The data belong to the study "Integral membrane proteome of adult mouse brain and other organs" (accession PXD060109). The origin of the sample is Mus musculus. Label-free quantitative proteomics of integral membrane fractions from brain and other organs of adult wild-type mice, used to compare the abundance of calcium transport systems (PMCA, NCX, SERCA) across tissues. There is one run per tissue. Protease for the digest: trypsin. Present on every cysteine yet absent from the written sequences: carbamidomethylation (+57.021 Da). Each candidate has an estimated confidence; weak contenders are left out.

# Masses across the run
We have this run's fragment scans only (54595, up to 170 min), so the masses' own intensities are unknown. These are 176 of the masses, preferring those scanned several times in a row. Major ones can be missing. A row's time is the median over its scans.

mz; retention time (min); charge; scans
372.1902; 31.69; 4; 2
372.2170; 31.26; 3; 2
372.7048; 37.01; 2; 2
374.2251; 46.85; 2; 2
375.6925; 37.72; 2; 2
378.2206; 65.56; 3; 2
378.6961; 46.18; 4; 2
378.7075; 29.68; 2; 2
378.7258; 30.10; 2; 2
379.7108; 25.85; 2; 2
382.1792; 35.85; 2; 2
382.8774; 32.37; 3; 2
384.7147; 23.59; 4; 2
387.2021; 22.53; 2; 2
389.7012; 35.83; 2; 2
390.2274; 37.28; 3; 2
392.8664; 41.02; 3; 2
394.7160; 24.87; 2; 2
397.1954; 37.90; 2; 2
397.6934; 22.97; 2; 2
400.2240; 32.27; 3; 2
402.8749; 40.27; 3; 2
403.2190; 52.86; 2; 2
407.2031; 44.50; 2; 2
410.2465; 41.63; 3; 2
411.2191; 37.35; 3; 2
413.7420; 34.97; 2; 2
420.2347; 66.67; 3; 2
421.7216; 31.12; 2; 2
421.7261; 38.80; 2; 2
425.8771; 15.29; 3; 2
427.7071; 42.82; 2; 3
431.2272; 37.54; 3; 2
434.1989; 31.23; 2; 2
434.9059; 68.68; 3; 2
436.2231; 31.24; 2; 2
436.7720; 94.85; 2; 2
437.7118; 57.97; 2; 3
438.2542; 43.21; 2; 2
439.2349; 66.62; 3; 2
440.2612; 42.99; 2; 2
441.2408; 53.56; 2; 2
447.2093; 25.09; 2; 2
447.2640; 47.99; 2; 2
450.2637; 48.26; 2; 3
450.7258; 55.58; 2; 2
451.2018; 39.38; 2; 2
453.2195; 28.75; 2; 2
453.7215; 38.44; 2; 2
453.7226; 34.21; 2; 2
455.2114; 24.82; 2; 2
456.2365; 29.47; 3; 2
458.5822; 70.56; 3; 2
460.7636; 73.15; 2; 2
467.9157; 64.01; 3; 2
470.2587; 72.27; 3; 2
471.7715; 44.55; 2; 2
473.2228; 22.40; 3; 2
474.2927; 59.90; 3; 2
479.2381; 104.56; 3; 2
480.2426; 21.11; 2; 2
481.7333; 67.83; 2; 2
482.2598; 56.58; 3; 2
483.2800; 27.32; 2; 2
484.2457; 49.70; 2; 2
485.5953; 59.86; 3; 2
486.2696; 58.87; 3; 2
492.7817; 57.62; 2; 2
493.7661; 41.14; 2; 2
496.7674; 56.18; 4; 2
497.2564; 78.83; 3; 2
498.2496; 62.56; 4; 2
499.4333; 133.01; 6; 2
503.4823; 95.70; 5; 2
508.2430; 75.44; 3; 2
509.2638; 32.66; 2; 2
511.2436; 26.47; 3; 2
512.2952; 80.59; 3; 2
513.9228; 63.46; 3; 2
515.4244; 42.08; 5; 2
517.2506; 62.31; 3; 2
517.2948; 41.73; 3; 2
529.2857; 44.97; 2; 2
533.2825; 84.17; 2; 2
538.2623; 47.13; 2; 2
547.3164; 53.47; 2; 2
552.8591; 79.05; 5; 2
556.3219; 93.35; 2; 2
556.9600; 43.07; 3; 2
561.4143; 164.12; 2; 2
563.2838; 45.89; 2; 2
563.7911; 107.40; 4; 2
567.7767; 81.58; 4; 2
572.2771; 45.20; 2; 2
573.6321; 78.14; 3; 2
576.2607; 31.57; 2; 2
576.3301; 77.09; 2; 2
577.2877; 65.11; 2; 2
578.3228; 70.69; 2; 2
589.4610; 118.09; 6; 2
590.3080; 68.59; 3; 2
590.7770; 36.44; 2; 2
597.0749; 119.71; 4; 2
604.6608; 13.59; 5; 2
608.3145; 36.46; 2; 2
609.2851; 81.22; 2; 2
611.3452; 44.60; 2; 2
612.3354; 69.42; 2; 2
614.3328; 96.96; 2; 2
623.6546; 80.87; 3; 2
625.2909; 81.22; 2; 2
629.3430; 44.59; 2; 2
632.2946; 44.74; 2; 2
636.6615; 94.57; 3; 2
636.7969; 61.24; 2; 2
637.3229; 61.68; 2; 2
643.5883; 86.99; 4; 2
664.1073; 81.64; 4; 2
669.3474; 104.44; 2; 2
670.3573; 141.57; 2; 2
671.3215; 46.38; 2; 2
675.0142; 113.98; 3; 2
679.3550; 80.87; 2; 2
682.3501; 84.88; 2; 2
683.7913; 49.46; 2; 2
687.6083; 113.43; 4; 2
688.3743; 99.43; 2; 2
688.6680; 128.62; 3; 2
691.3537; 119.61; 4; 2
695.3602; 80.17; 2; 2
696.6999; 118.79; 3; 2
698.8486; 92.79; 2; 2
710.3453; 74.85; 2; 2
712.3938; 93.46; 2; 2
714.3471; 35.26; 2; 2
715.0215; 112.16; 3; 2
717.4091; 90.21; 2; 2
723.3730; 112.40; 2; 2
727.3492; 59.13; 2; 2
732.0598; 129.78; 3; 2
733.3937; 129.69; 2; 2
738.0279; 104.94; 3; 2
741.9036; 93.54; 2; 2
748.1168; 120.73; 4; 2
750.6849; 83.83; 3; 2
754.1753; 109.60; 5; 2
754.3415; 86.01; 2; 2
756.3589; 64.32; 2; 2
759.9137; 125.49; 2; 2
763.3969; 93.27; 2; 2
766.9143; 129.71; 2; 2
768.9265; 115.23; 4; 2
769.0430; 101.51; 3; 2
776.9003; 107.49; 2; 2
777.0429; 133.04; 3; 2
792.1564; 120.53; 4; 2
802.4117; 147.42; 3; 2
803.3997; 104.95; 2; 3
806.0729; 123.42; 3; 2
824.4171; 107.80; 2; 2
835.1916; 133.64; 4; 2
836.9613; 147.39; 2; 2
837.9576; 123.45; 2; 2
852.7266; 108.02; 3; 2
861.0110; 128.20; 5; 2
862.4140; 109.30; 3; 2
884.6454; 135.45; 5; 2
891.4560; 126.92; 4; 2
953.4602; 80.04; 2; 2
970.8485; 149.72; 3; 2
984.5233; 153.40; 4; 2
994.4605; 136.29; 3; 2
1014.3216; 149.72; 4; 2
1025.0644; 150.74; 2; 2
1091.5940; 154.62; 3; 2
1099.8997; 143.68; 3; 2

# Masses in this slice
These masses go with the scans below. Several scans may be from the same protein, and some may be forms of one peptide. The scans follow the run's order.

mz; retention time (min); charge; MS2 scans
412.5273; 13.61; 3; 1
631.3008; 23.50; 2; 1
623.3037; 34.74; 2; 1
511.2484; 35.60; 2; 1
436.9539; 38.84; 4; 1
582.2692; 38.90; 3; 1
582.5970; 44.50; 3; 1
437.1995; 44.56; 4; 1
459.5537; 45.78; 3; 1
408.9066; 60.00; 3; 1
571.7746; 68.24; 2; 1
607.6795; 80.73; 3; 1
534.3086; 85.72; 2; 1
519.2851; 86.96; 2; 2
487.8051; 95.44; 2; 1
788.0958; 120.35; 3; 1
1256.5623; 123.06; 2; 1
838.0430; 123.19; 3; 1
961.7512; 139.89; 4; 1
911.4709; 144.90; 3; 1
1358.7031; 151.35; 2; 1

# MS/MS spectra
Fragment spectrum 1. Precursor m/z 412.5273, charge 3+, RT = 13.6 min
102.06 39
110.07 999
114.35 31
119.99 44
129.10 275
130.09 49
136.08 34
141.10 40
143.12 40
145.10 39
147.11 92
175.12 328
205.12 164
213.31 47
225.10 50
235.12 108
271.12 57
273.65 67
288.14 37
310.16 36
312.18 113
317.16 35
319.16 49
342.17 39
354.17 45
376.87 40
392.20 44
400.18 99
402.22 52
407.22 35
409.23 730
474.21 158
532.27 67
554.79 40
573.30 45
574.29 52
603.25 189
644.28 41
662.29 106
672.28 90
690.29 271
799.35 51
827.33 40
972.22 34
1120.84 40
Proposed peptides:
1) MRADESHPHR - 0.99
Peak annotations:
* 102.06 = immonium E
* 110.07 = immonium H
* 175.12 = y1
* 205.12 = y3(2+)
* 225.10 = internal SH
* 235.12 = internal HP
* 271.12 = b2-NH3
* 273.65 = y4(2+)
* 312.18 = y2
* 317.16 = y5(2+)
* 392.20 = y3-NH3
* 409.23 = y3
* 474.21 = b4
* 603.25 = b5
* 662.29 = a6
* 672.28 = b6-H2O
* 690.29 = b6

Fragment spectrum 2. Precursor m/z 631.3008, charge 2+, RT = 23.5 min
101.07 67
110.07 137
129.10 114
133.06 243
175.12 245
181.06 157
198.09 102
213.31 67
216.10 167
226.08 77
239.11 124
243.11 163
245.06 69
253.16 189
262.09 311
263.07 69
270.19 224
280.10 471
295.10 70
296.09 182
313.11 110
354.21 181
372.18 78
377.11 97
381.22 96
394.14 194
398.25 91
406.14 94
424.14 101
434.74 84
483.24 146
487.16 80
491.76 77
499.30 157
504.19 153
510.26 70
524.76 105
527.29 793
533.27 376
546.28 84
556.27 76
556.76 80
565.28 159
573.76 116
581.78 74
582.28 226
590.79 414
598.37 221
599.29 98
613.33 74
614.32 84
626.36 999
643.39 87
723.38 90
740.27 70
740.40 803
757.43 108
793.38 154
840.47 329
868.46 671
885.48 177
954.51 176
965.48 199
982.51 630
Proposed peptides:
1) LRQEVNQNM[+15.9949]N - 0.99
Peak annotations:
* 101.07 = immonium Q
* 133.06 = y1
* 216.10 = y2-CH4SO
* 243.11 = internal NQ
* 253.16 = b2-NH3
* 262.09 = y2-H2O
* 263.07 = y2-NH3
* 270.19 = b2
* 280.10 = y2
* 377.11 = y3-NH3
* 394.14 = y3
* 398.25 = b3
* 434.74 = b7(2+)
* 483.24 = b8-NH3(2+)
* 491.76 = b8(2+)
* 499.30 = a4
* 504.19 = y4-H2O
* 510.26 = b4-NH3
* 527.29 = b4
* 556.27 = b9-H2O(2+)
* 556.76 = b9-NH3(2+)
* 565.28 = b9(2+)
* 598.37 = a5
* 626.36 = b5
* 723.38 = b6-NH3
* 740.40 = b6
* 840.47 = a7
* 868.46 = b7
* 954.51 = a8
* 965.48 = b8-NH3
* 982.51 = b8

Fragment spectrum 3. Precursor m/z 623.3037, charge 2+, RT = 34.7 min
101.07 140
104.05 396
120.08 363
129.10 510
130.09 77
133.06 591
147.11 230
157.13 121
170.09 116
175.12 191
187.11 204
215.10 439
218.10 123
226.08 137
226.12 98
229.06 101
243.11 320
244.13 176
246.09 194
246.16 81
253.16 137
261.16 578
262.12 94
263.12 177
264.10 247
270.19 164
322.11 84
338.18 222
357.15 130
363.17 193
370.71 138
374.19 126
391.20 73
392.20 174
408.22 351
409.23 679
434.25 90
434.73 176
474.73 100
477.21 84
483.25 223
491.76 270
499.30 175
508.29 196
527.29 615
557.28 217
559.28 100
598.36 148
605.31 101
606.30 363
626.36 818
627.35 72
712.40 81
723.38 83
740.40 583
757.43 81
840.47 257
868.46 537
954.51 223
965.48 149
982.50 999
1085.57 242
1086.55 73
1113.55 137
Against scan 2, the neutral mass is about 15.99 Da lighter. Shared peaks include that scan's b4, b5, b6, b7, b7(2+), b8, b8(2+) and y1. Shifted by that mass, divided by the ion's charge: scan 2's b9(2+) to 557.28, y2 to 264.10.
Proposed peptides:
1) LRQEVNQNMN - 0.99
Peak annotations:
* 101.07 = immonium Q
* 104.05 = immonium M
* 133.06 = y1
* 243.11 = internal NQ
* 246.09 = y2-H2O
* 253.16 = b2-NH3
* 264.10 = y2
* 270.19 = b2
* 357.15 = internal NQN
* 370.71 = b6(2+)
* 434.73 = b7(2+)
* 483.25 = b8-NH3(2+)
* 491.76 = b8(2+)
* 499.30 = a4
* 527.29 = b4
* 557.28 = b9(2+)
* 598.36 = a5
* 626.36 = b5
* 723.38 = b6-NH3
* 740.40 = b6
* 840.47 = a7
* 868.46 = b7
* 954.51 = a8
* 965.48 = b8-NH3
* 982.50 = b8
* 1113.55 = b9

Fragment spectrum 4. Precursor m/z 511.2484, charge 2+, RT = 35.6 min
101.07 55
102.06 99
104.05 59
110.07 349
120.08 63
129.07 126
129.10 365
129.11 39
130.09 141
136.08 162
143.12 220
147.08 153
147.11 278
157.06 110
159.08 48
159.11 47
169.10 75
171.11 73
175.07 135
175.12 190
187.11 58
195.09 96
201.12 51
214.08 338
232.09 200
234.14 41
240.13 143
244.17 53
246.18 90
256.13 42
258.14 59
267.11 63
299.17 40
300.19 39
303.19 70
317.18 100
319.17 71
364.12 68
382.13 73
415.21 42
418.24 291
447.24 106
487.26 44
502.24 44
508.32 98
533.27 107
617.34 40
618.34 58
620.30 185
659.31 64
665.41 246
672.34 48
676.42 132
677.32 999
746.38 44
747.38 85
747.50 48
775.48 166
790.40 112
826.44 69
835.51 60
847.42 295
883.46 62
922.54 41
Proposed peptides:
1) SSGLGSDVGSR - 0.99
Peak annotations:
* 129.11 = immonium R
* 143.12 = internal GL-CO
* 147.08 = a2
* 157.06 = b2-H2O
* 171.11 = internal GL
* 175.07 = b2
* 175.12 = y1
* 214.08 = b3-H2O
* 232.09 = b3
* 240.13 = internal SGL-H2O
* 258.14 = internal SGL
* 319.17 = y3
* 415.21 = y9-H2O(2+)
* 418.24 = y4
* 502.24 = parent-H2O(2+)
* 533.27 = y5
* 620.30 = y6
* 659.31 = y7-H2O
* 677.32 = y7
* 790.40 = y8
* 847.42 = y9

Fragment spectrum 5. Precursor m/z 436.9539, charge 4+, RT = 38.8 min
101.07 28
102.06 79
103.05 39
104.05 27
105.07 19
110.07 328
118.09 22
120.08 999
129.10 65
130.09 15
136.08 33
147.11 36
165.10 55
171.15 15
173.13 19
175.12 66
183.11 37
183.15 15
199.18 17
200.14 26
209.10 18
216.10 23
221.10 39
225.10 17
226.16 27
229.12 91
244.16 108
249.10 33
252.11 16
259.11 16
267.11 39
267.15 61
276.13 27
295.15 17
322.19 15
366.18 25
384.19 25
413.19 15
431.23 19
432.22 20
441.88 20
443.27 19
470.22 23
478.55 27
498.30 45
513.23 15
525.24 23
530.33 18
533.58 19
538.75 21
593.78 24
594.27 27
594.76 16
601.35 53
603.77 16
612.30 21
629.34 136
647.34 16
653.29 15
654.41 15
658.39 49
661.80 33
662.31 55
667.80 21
Proposed peptides:
1) FFQHANHNHVEHEV - 0.90
Peak annotations:
* 101.07 = immonium Q
* 102.06 = immonium E
* 110.07 = immonium H
* 118.09 = y1
* 120.08 = immonium F
* 209.10 = internal HA
* 229.12 = y2-H2O
* 249.10 = internal EH-H2O
* 252.11 = internal NH
* 267.11 = internal EH
* 267.15 = a2
* 276.13 = internal FQ
* 295.15 = b2
* 366.18 = y3-H2O
* 384.19 = y3
* 413.19 = internal FQH
* 513.23 = y4
* 612.30 = y5
* 653.29 = y11-NH3(2+)
* 661.80 = y11(2+)

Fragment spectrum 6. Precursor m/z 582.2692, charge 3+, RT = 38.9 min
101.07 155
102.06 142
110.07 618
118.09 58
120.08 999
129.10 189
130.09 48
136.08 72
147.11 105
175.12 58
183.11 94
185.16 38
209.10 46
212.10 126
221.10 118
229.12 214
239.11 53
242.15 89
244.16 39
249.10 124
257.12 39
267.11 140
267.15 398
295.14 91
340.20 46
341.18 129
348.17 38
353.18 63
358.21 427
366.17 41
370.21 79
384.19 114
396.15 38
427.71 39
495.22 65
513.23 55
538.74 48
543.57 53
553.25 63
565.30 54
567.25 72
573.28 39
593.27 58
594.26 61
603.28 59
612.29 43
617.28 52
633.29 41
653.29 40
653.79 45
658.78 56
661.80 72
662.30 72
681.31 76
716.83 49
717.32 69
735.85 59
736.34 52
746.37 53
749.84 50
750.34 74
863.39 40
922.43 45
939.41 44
The same neutral mass as scan 5, in a different charge state and at about the same time. The peaks in common include that scan's b2, y1, y3, y4 and y11(2+).
Proposed peptides:
1) FFQHANHNHVEHEV - 0.99
Peak annotations:
* 101.07 = immonium Q
* 102.06 = immonium E
* 110.07 = immonium H
* 118.09 = y1
* 120.08 = immonium F
* 209.10 = internal HA
* 229.12 = y2-H2O
* 239.11 = internal EH-CO
* 249.10 = internal EH-H2O
* 257.12 = y4(2+)
* 267.11 = internal EH
* 267.15 = a2
* 295.14 = b2
* 366.17 = y3-H2O
* 384.19 = y3
* 396.15 = internal EHE
* 495.22 = y4-H2O
* 513.23 = y4
* 567.25 = b9(2+)
* 593.27 = y10(2+)
* 653.29 = y11-NH3(2+)
* 653.79 = y11-NH3(2+) M+1
* 661.80 = y11(2+)
* 662.30 = y11(2+) M+1
* 681.31 = b11(2+)
* 716.83 = y12-H2O(2+)
* 717.32 = y12-NH3(2+)
* 749.84 = b12(2+)
* 750.34 = b12(2+) M+1
* 863.39 = y7

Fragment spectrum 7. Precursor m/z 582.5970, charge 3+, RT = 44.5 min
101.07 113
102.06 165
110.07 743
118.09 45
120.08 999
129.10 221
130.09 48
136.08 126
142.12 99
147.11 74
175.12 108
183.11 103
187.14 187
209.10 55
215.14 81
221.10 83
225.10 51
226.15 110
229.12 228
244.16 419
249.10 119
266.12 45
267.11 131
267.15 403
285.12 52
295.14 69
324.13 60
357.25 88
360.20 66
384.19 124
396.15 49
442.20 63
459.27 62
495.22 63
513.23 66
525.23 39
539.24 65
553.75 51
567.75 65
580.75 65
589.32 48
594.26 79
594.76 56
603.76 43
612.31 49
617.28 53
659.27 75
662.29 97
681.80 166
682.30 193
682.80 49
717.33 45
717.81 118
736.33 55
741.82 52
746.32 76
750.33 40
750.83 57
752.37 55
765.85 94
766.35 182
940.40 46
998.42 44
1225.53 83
Compared with scan 5, this peptide measures about 0.98 Da heavier. Shared peaks include scan 5's b2, y1, y3, y4 and y5. Shifted by that mass, divided by the ion's charge: that scan's y11(2+) to 662.29.
Proposed peptides:
1) FFQHAN[+0.9840]HNHVEHEV - 0.90
Peak annotations:
* 101.07 = immonium Q
* 102.06 = immonium E
* 110.07 = immonium H
* 118.09 = y1
* 120.08 = immonium F
* 209.10 = internal HA
* 229.12 = y2-H2O
* 249.10 = internal EH-H2O
* 266.12 = internal QH
* 267.11 = internal EH
* 267.15 = a2
* 295.14 = b2
* 324.13 = internal HAN[+0.9840]
* 384.19 = y3
* 396.15 = internal EHE
* 442.20 = b7(2+)
* 495.22 = y4-H2O
* 513.23 = y4
* 567.75 = b9(2+)
* 612.31 = y5
* 617.28 = b10(2+)
* 662.29 = y11(2+)
* 681.80 = b11(2+)
* 682.30 = b11(2+) M+1
* 717.33 = y12-H2O(2+)
* 717.81 = y12-NH3(2+)
* 741.82 = b12-NH3(2+)
* 746.32 = b6
* 750.33 = b12(2+)
* 750.83 = b12(2+) M+1

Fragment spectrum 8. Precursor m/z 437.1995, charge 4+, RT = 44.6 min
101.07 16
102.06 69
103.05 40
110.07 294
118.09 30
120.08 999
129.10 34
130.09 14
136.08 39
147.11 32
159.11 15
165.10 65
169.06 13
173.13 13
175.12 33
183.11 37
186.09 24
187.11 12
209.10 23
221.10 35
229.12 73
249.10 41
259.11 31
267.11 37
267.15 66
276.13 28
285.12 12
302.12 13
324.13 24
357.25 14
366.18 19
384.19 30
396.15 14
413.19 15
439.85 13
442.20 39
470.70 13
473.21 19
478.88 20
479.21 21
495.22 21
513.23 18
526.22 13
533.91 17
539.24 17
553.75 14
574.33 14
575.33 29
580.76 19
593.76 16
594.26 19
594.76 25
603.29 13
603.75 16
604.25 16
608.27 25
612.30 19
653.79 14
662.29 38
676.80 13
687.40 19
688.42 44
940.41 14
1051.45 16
The same neutral mass as scan 7, at another charge and at about the same time. The peaks in common include scan 7's b7(2+), y1, y3, y4, y5 and y11(2+).
Proposed peptides:
1) FFQHAN[+0.9840]HNHVEHEV - 0.65
2) FFQHANHN[+0.9840]HVEHEV - 0.20
Peak annotations (best match):
* 101.07 = immonium Q
* 102.06 = immonium E
* 110.07 = immonium H
* 118.09 = y1
* 120.08 = immonium F
* 209.10 = internal HA
* 229.12 = y2-H2O
* 249.10 = internal EH-H2O
* 267.11 = internal EH
* 267.15 = a2
* 276.13 = internal FQ
* 324.13 = internal HAN[+0.9840]
* 366.18 = y3-H2O
* 384.19 = y3
* 396.15 = internal EHE
* 413.19 = internal FQH
* 442.20 = b7(2+)
* 495.22 = y4-H2O
* 513.23 = y4
* 593.76 = y10(2+)
* 594.26 = y10(2+) M+1
* 594.76 = y10(2+) M+2
* 612.30 = y5
* 653.79 = y11-NH3(2+)
* 662.29 = y11(2+)

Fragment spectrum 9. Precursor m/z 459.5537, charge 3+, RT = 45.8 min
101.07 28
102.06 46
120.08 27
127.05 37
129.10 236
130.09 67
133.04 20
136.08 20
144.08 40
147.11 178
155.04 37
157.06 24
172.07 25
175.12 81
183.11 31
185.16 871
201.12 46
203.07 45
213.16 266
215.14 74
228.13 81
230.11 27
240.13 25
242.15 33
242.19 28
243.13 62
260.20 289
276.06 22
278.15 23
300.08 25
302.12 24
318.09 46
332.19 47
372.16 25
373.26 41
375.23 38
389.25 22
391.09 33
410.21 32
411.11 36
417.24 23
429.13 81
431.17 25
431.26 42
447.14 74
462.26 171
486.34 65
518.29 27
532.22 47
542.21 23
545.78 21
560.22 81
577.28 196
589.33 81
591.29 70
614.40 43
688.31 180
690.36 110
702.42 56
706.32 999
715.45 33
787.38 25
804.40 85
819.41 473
Proposed peptides:
1) GNDCDLLEGQKK - 0.90
Peak annotations:
* 101.07 = immonium Q
* 102.06 = immonium E
* 129.10 = y1-H2O
* 130.09 = y1-NH3
* 133.04 = immonium C(cam)
* 147.11 = y1
* 155.04 = b2-NH3
* 172.07 = b2
* 429.13 = b4-H2O
* 447.14 = b4
* 545.78 = y9(2+)
* 589.33 = y5
* 702.42 = y6
Likely co-fragmented peptide: VLEDSDLK, charge 2, m/z 459.74; its peaks: b2 213.16, y2 260.20, y3 375.23, y4 462.26, y5 577.28, y6 706.32, y7 819.41

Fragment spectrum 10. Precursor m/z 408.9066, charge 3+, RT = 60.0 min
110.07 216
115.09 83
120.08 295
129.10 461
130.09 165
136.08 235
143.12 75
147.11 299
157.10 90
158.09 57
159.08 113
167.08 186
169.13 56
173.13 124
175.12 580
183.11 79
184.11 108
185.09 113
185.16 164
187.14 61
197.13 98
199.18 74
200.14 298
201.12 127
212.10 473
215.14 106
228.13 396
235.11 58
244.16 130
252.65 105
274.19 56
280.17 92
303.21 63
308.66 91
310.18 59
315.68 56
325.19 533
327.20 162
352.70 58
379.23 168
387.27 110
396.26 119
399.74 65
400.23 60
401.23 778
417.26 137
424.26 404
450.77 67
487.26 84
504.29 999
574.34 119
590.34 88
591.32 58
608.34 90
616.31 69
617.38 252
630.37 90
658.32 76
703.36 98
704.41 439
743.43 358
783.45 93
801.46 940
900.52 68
Proposed peptides: not identified

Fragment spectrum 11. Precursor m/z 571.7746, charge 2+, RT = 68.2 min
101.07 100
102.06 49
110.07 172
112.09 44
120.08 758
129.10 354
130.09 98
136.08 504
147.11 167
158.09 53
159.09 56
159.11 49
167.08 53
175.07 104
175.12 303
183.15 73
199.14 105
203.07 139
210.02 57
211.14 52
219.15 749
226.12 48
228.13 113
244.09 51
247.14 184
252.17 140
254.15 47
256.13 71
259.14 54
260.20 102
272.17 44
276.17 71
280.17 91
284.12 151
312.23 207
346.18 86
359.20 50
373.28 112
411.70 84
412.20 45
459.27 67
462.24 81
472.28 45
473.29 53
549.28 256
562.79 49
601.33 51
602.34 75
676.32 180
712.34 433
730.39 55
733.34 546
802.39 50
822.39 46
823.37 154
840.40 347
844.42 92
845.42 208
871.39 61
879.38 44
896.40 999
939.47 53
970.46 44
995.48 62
Proposed peptides:
1) FVYGGCLGNR - 0.99
Peak annotations:
* 112.09 = immonium R-NH3
* 120.08 = immonium F
* 136.08 = immonium Y
* 158.09 = y1-NH3
* 175.12 = y1
* 219.15 = a2
* 247.14 = b2
* 346.18 = y3
* 459.27 = y4
* 676.32 = y6
* 733.34 = y7
* 879.38 = y8-NH3
* 896.40 = y8
* 995.48 = y9

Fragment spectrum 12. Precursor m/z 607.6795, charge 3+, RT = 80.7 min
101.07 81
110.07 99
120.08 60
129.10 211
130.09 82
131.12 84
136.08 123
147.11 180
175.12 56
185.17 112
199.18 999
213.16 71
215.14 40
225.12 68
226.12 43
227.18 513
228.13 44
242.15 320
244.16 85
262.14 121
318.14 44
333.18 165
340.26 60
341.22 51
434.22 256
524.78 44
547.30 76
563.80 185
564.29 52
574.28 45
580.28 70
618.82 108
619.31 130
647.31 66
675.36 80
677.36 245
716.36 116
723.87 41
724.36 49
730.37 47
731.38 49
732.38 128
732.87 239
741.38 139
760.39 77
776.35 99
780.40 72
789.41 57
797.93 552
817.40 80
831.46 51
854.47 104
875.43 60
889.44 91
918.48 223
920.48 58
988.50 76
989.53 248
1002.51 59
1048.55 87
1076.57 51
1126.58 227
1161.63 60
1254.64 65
Proposed peptides:
1) LIIQAGIKEVIFM[+15.9949]SDK - 0.75
Peak annotations:
* 101.07 = immonium Q
* 120.08 = immonium F
* 129.10 = y1-H2O
* 130.09 = y1-NH3
* 147.11 = y1
* 185.17 = internal VI-CO
* 199.18 = a2
* 213.16 = internal VI
* 227.18 = b2
* 242.15 = internal IQ
* 262.14 = y2
* 340.26 = b3
* 677.36 = y12(2+)
* 732.38 = y13-H2O(2+)
* 732.87 = y13-NH3(2+)
* 741.38 = y13(2+)
* 797.93 = y14(2+)
* 854.47 = y15(2+)

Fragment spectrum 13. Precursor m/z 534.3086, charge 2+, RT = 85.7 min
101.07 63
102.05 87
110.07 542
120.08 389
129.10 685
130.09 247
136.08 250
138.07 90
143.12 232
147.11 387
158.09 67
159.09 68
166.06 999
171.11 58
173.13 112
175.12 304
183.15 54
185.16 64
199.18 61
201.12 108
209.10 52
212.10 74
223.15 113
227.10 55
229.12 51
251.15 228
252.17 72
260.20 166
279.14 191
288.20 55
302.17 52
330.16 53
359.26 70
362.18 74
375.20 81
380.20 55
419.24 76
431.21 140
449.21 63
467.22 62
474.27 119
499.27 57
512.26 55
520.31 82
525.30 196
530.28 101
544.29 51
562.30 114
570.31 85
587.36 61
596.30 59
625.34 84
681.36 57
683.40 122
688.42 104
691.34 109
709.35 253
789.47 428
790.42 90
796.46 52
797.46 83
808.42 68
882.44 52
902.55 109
Proposed peptides:
1) [+27.9949]-HITSLEVIK - 0.90
Peak annotations:
* 102.05 = immonium E
* 110.07 = immonium H
* 129.10 = y1-H2O
* 130.09 = y1-NH3
* 138.07 = a1
* 147.11 = y1
* 166.06 = b1
* 173.13 = internal SL-CO
* 201.12 = internal SL
* 229.12 = internal EV
* 251.15 = a2
* 260.20 = y2
* 279.14 = b2
* 302.17 = internal ITS
* 330.16 = internal SLE
* 359.26 = y3
* 362.18 = b3-H2O
* 380.20 = b3
* 431.21 = internal TSLE
* 449.21 = b4-H2O
* 467.22 = b4
* 525.30 = parent-H2O(2+)
* 562.30 = b5-H2O
* 681.36 = a6
* 688.42 = y6
* 691.34 = b6-H2O
* 709.35 = b6
* 789.47 = y7
* 790.42 = b7-H2O
* 808.42 = b7
* 902.55 = y8

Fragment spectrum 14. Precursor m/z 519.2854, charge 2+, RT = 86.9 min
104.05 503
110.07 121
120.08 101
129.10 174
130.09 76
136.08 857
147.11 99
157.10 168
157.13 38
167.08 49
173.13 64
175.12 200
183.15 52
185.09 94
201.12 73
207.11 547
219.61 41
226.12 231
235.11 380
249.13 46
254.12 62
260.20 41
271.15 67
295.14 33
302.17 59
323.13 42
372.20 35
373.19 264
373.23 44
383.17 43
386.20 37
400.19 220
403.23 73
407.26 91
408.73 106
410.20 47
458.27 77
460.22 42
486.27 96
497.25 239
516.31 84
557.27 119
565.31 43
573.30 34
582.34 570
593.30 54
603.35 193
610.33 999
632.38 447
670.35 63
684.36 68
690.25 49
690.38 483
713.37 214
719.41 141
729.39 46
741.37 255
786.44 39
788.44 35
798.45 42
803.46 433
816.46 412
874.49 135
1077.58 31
Proposed peptides:
1) YALSSLVER - 0.99
Peak annotations:
* 136.08 = immonium Y
* 175.12 = y1
* 207.11 = a2
* 235.11 = b2
* 386.20 = y3-NH3
* 403.23 = y3
* 516.31 = y4
* 603.35 = y5
* 690.38 = y6
* 786.44 = y7-NH3
* 803.46 = y7
* 874.49 = y8

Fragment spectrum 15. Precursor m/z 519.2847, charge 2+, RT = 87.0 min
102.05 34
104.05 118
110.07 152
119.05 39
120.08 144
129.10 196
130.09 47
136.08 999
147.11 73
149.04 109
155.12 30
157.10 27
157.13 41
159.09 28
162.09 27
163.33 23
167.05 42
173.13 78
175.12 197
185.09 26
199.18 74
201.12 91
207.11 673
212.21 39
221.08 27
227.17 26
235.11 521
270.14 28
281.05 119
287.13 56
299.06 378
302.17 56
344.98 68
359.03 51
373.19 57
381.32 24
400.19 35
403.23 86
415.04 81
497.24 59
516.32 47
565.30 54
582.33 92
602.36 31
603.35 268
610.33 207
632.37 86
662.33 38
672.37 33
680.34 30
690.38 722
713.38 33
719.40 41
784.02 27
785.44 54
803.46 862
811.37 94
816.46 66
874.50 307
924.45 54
Same precursor as scan 14 and at about the same time. Shared peaks include that scan's b2, y1, y3, y5, y6, y7 and y8.
Proposed peptides:
1) YALSSLVER - 0.99
Peak annotations:
* 102.05 = immonium E
* 136.08 = immonium Y
* 173.13 = internal LS-CO
* 175.12 = y1
* 201.12 = internal LS
* 207.11 = a2
* 235.11 = b2
* 287.13 = y2-NH3
* 403.23 = y3
* 603.35 = y5
* 672.37 = y6-H2O
* 690.38 = y6
* 785.44 = y7-H2O
* 803.46 = y7
* 874.50 = y8

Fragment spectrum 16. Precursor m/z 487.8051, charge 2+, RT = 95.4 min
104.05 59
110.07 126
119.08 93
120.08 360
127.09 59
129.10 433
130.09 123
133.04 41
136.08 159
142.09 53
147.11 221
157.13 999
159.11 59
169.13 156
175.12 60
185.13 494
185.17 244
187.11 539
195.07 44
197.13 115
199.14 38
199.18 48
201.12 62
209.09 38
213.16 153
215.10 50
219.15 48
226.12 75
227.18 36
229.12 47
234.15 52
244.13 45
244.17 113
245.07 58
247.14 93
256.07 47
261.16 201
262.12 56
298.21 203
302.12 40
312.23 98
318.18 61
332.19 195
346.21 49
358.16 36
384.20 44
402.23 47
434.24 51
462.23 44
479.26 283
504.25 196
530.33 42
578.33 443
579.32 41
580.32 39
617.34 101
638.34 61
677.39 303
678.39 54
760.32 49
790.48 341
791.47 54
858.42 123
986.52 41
Proposed peptides:
1) AILVVFANK - 0.99
Peak annotations:
* 120.08 = immonium F
* 129.10 = y1-H2O
* 130.09 = y1-NH3
* 147.11 = y1
* 157.13 = a2
* 185.13 = b2
* 185.17 = internal LV-CO
* 199.14 = internal VV
* 199.18 = internal IL-CO
* 213.16 = internal LV
* 219.15 = internal VF-CO
* 227.18 = internal IL
* 244.13 = y2-NH3
* 247.14 = internal VF
* 261.16 = y2
* 298.21 = b3
* 312.23 = internal LVV
* 318.18 = internal VFA
* 332.19 = y3
* 346.21 = internal VVF
* 462.23 = y4-NH3
* 479.26 = y4
* 578.33 = y5
* 677.39 = y6
* 790.48 = y7

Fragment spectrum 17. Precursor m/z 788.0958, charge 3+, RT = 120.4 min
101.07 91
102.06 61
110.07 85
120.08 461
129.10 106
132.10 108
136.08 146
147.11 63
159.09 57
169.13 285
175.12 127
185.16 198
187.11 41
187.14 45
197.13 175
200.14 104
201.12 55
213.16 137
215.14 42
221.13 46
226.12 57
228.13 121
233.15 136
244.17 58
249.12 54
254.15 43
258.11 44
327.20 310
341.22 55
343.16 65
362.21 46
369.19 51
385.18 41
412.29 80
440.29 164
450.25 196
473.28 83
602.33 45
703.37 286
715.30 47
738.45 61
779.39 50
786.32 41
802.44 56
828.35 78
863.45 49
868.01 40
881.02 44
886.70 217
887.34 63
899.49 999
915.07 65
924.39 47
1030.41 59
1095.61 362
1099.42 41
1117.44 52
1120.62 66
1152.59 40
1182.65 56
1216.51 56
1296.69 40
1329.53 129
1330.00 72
Proposed peptides:
1) VINIINAAQENSPVPVTEALNR - 0.99
Peak annotations:
* 101.07 = immonium Q
* 102.06 = immonium E
* 169.13 = internal PV-CO
* 175.12 = y1
* 185.16 = a2
* 197.13 = internal PV
* 200.14 = internal IN-CO
* 201.12 = internal VT
* 213.16 = b2
* 228.13 = internal IN
* 258.11 = internal QE
* 327.20 = b3
* 341.22 = internal INI
* 412.29 = a4
* 440.29 = b4
* 450.25 = y8(2+)
* 473.28 = y4
* 602.33 = y5
* 703.37 = y6
* 738.45 = b7
* 802.44 = y7
* 899.49 = y8
* 1095.61 = y10
* 1182.65 = y11
* 1296.69 = y12

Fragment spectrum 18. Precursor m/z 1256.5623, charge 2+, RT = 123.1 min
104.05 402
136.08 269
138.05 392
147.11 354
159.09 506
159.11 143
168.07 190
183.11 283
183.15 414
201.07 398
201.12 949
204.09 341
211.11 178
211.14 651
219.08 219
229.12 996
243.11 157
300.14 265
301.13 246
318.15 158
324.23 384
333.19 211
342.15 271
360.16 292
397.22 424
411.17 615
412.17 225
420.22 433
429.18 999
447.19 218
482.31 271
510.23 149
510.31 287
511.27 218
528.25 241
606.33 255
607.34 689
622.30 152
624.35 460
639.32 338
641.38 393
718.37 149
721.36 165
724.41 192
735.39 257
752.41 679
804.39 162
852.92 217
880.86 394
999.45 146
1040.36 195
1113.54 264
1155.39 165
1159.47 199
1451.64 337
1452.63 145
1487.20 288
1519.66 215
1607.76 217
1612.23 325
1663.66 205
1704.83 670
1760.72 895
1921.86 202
Proposed peptides:
1) LPIWNQPPDEYCYDDSVSWK - 0.99
Peak annotations:
* 136.08 = immonium Y
* 147.11 = y1
* 159.09 = immonium W
* 183.15 = a2
* 211.14 = b2
* 324.23 = b3
* 333.19 = y2
* 397.22 = internal PIW
* 420.22 = y3
* 482.31 = a4
* 510.31 = b4
* 511.27 = internal PIWN
* 606.33 = y5
* 624.35 = b5
* 639.32 = internal PIWNQ
* 721.36 = y6
* 724.41 = a6
* 735.39 = b6-NH3
* 752.41 = b6
* 880.86 = y14(2+)
* 999.45 = y8
* 1159.47 = y9
* 1663.66 = y13
* 1760.72 = y14
Likely co-fragmented peptide: EVMSVSYASTNLEWLHGCPPPYHTFEEPTYVK, charge 3, m/z 1256.92; its peaks: b2 229.12, b3 360.16, b4 447.19, y5 607.34, y9 1113.54, y14 1704.83

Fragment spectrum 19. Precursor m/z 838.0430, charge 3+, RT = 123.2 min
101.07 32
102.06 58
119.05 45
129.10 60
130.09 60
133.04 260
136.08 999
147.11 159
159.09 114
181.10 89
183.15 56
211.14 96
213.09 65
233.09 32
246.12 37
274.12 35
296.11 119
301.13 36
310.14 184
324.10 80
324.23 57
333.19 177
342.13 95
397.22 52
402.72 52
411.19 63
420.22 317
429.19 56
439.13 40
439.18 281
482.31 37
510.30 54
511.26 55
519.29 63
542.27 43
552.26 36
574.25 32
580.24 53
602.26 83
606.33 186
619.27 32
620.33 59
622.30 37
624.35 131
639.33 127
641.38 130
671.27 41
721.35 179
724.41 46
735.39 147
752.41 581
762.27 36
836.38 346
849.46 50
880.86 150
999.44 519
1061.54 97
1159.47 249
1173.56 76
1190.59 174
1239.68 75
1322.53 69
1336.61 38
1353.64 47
Same neutral mass as scan 18, in a different charge state and at about the same time. Shared peaks include that scan's y1, y2, y3, y5, y6, y8, y9 and y14(2+).
Proposed peptides:
1) LPIWNQPPDEYCYDDSVSWK - 0.99
Peak annotations:
* 101.07 = immonium Q
* 102.06 = immonium E
* 129.10 = y1-H2O
* 130.09 = y1-NH3
* 133.04 = immonium C(cam)
* 136.08 = immonium Y
* 147.11 = y1
* 159.09 = immonium W
* 183.15 = a2
* 211.14 = b2
* 213.09 = internal PD
* 246.12 = internal SW-CO
* 274.12 = internal SW
* 296.11 = internal YC-CO
* 301.13 = internal WN
* 310.14 = internal PPD
* 324.10 = internal YC
* 324.23 = b3
* 333.19 = y2
* 342.13 = internal PDE
* 397.22 = internal PIW
* 420.22 = y3
* 429.19 = internal WNQ
* 439.13 = internal CYD
* 439.18 = internal PPDE
* 482.31 = a4
* 510.30 = b4
* 511.26 = internal PIWN
* 519.29 = y4
* 542.27 = internal IWNQ
* 580.24 = y9(2+)
* 606.33 = y5
* 624.35 = b5
* 639.33 = internal PIWNQ
* 721.35 = y6
* 724.41 = a6
* 735.39 = b6-NH3
* 752.41 = b6
* 762.27 = internal PPDEYC
* 836.38 = y7
* 849.46 = b7
* 880.86 = y14(2+)
* 999.44 = y8
* 1061.54 = b9
* 1159.47 = y9
* 1173.56 = b10-NH3
* 1190.59 = b10
* 1322.53 = y10
* 1336.61 = b11-NH3
* 1353.64 = b11

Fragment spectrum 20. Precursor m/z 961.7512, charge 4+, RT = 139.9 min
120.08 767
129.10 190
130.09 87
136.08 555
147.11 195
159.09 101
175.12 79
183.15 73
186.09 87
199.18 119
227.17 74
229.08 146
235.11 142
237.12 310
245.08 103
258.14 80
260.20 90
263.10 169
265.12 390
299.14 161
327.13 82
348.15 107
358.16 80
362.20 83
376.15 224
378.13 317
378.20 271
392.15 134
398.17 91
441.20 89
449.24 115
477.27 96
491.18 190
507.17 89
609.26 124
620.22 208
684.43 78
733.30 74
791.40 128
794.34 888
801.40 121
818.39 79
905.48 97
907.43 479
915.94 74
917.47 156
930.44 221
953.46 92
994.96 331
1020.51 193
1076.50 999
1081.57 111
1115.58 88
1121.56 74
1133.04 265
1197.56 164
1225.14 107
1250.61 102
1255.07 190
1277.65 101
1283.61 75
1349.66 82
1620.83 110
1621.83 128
Proposed peptides:
1) TYIVEETVGQYLSSINLQGKPFVSGLLIGQCSSQK - 0.90
Peak annotations:
* 120.08 = immonium F
* 129.10 = y1-H2O
* 130.09 = y1-NH3
* 136.08 = immonium Y
* 147.11 = y1
* 186.09 = internal GQ
* 199.18 = internal LL-CO
* 227.17 = internal LL
* 237.12 = a2
* 258.14 = y2-NH3
* 265.12 = b2
* 358.16 = internal VEE
* 362.20 = y3
* 378.20 = b3
* 449.24 = y4
* 477.27 = b4
* 609.26 = y5
* 794.34 = y7
* 818.39 = b7-H2O
* 907.43 = y8
* 917.47 = b8-H2O
* 1020.51 = y9
* 1115.58 = y10-H2O
* 1277.65 = y12
* 1283.61 = b11
* 1620.83 = y15
* 1621.83 = y15 M+1

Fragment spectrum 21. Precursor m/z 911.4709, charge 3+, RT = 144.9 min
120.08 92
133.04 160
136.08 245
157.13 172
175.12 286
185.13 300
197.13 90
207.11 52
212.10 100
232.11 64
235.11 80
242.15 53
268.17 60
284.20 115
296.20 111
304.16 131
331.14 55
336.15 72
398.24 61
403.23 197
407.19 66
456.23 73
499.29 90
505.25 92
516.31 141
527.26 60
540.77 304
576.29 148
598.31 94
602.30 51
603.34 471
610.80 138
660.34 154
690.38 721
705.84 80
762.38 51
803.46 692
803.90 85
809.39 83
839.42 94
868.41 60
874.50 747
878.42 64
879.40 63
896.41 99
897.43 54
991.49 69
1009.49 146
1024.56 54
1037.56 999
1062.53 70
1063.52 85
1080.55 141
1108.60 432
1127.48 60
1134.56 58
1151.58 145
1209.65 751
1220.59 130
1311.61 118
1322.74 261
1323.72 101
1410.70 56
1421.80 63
Compared with scan 14, the neutral mass is about 1694.83 Da heavier. Shared peaks include scan 14's y1, y3, y4, y5, y6, y7 and y8.
Proposed peptides:
1) AIVNTYM[+15.9949]SLAACVITAYALSSLVER - 0.99
Peak annotations:
* 133.04 = immonium C(cam)
* 136.08 = immonium Y
* 157.13 = a2
* 175.12 = y1
* 185.13 = b2
* 207.11 = internal AY-CO
* 235.11 = internal AY
* 284.20 = b3
* 304.16 = y2
* 331.14 = internal ACV
* 336.15 = internal TAY
* 398.24 = b4
* 403.23 = y3
* 407.19 = internal TAYA
* 499.29 = b5
* 516.31 = y4
* 603.34 = y5
* 690.38 = y6
* 803.46 = y7
* 809.39 = b7
* 874.50 = y8
* 879.40 = b8-NH3
* 896.41 = b8
* 991.49 = b9-H2O
* 1009.49 = b9
* 1037.56 = y9
* 1062.53 = b10-H2O
* 1080.55 = b10
* 1108.60 = y10
* 1134.56 = b11-NH3
* 1151.58 = b11
* 1209.65 = y11
* 1311.61 = b12
* 1322.74 = y12
* 1421.80 = y13

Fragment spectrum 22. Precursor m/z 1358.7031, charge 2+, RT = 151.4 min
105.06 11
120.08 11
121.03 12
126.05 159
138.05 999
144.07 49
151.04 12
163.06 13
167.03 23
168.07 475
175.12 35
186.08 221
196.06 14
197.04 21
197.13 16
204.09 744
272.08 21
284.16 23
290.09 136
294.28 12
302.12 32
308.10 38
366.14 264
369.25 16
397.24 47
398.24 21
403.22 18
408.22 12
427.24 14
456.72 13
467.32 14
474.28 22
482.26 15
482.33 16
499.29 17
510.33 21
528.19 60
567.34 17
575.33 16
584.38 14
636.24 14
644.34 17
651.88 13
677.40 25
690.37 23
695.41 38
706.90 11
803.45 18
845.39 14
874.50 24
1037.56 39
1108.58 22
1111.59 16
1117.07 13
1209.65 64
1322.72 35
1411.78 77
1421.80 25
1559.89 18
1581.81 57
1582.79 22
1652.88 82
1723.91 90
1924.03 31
Relative to scan 21, this peptide measures about 16.00 Da lighter. The peaks in common include scan 21's y6, y7, y8, y9, y10, y11, y12 and y13.
Proposed peptides:
1) AIVNTYMSLAACVITAYALSSLVER - 0.90
Peak annotations:
* 175.12 = y1
* 398.24 = b4
* 403.22 = y3
* 482.26 = b5-NH3
* 499.29 = b5
* 644.34 = b6-H2O
* 690.37 = y6
* 803.45 = y7
* 874.50 = y8
* 1037.56 = y9
* 1108.58 = y10
* 1209.65 = y11
* 1322.72 = y12
* 1421.80 = y13
* 1581.81 = y14
* 1652.88 = y15
* 1723.91 = y16
* 1924.03 = y18

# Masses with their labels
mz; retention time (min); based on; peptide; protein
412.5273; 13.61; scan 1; MRADESHPHR; Sbf1
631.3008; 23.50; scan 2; LRQEVNQNM[+15.9949]N; Tomm34
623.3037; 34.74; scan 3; LRQEVNQNMN; Tomm34
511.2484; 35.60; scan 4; SSGLGSDVGSR; Sbf1
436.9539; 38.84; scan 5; FFQHANHNHVEHEV; Rhag
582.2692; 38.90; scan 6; FFQHANHNHVEHEV; Rhag
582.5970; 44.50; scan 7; FFQHAN[+0.9840]HNHVEHEV; Rhag
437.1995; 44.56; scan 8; FFQHAN[+0.9840]HNHVEHEV (site uncertain); Rhag
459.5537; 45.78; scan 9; GNDCDLLEGQKK; Odr4
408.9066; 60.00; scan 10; unassigned; -
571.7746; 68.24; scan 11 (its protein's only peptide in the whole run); FVYGGCLGNR; Tfpi (rests on one peptide)
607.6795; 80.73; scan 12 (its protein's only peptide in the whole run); LIIQAGIKEVIFM[+15.9949]SDK (uncertain); Dctd, if the peptide is right (rests on one peptide)
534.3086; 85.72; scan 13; [+27.9949]-HITSLEVIK; Pf4
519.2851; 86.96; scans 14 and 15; YALSSLVER; Rhag
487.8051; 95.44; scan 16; AILVVFANK; Arl1
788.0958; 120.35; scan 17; VINIINAAQENSPVPVTEALNR; Pde8a
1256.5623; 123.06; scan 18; LPIWNQPPDEYCYDDSVSWK; Rhag
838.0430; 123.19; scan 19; LPIWNQPPDEYCYDDSVSWK; Rhag
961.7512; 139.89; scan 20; TYIVEETVGQYLSSINLQGKPFVSGLLIGQCSSQK; Odr4
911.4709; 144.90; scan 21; AIVNTYM[+15.9949]SLAACVITAYALSSLVER; Rhag
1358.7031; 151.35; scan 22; AIVNTYMSLAACVITAYALSSLVER; Rhag

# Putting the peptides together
- Scans 1 and 4: 2 peptides of Myotubularin-related protein 5 (Sbf1, Q6ZPE2). These scans cover residues 453-462 and 1287-1297 of its 1867 residues.
- Scans 5, 6, 7, 8, 14, 15, 18, 19, 21 and 22: 4 peptides of Ammonium transporter Rh type A (Rhag, Q9QUT0). These scans cover residues 249-273, 395-414 and 425-438 of its 438 residues.
- Scans 9 and 20: 2 peptides of Protein odr-4 homolog (Odr4, Q4PJX1). These scans cover residues 4-38 and 228-239 of its 447 residues.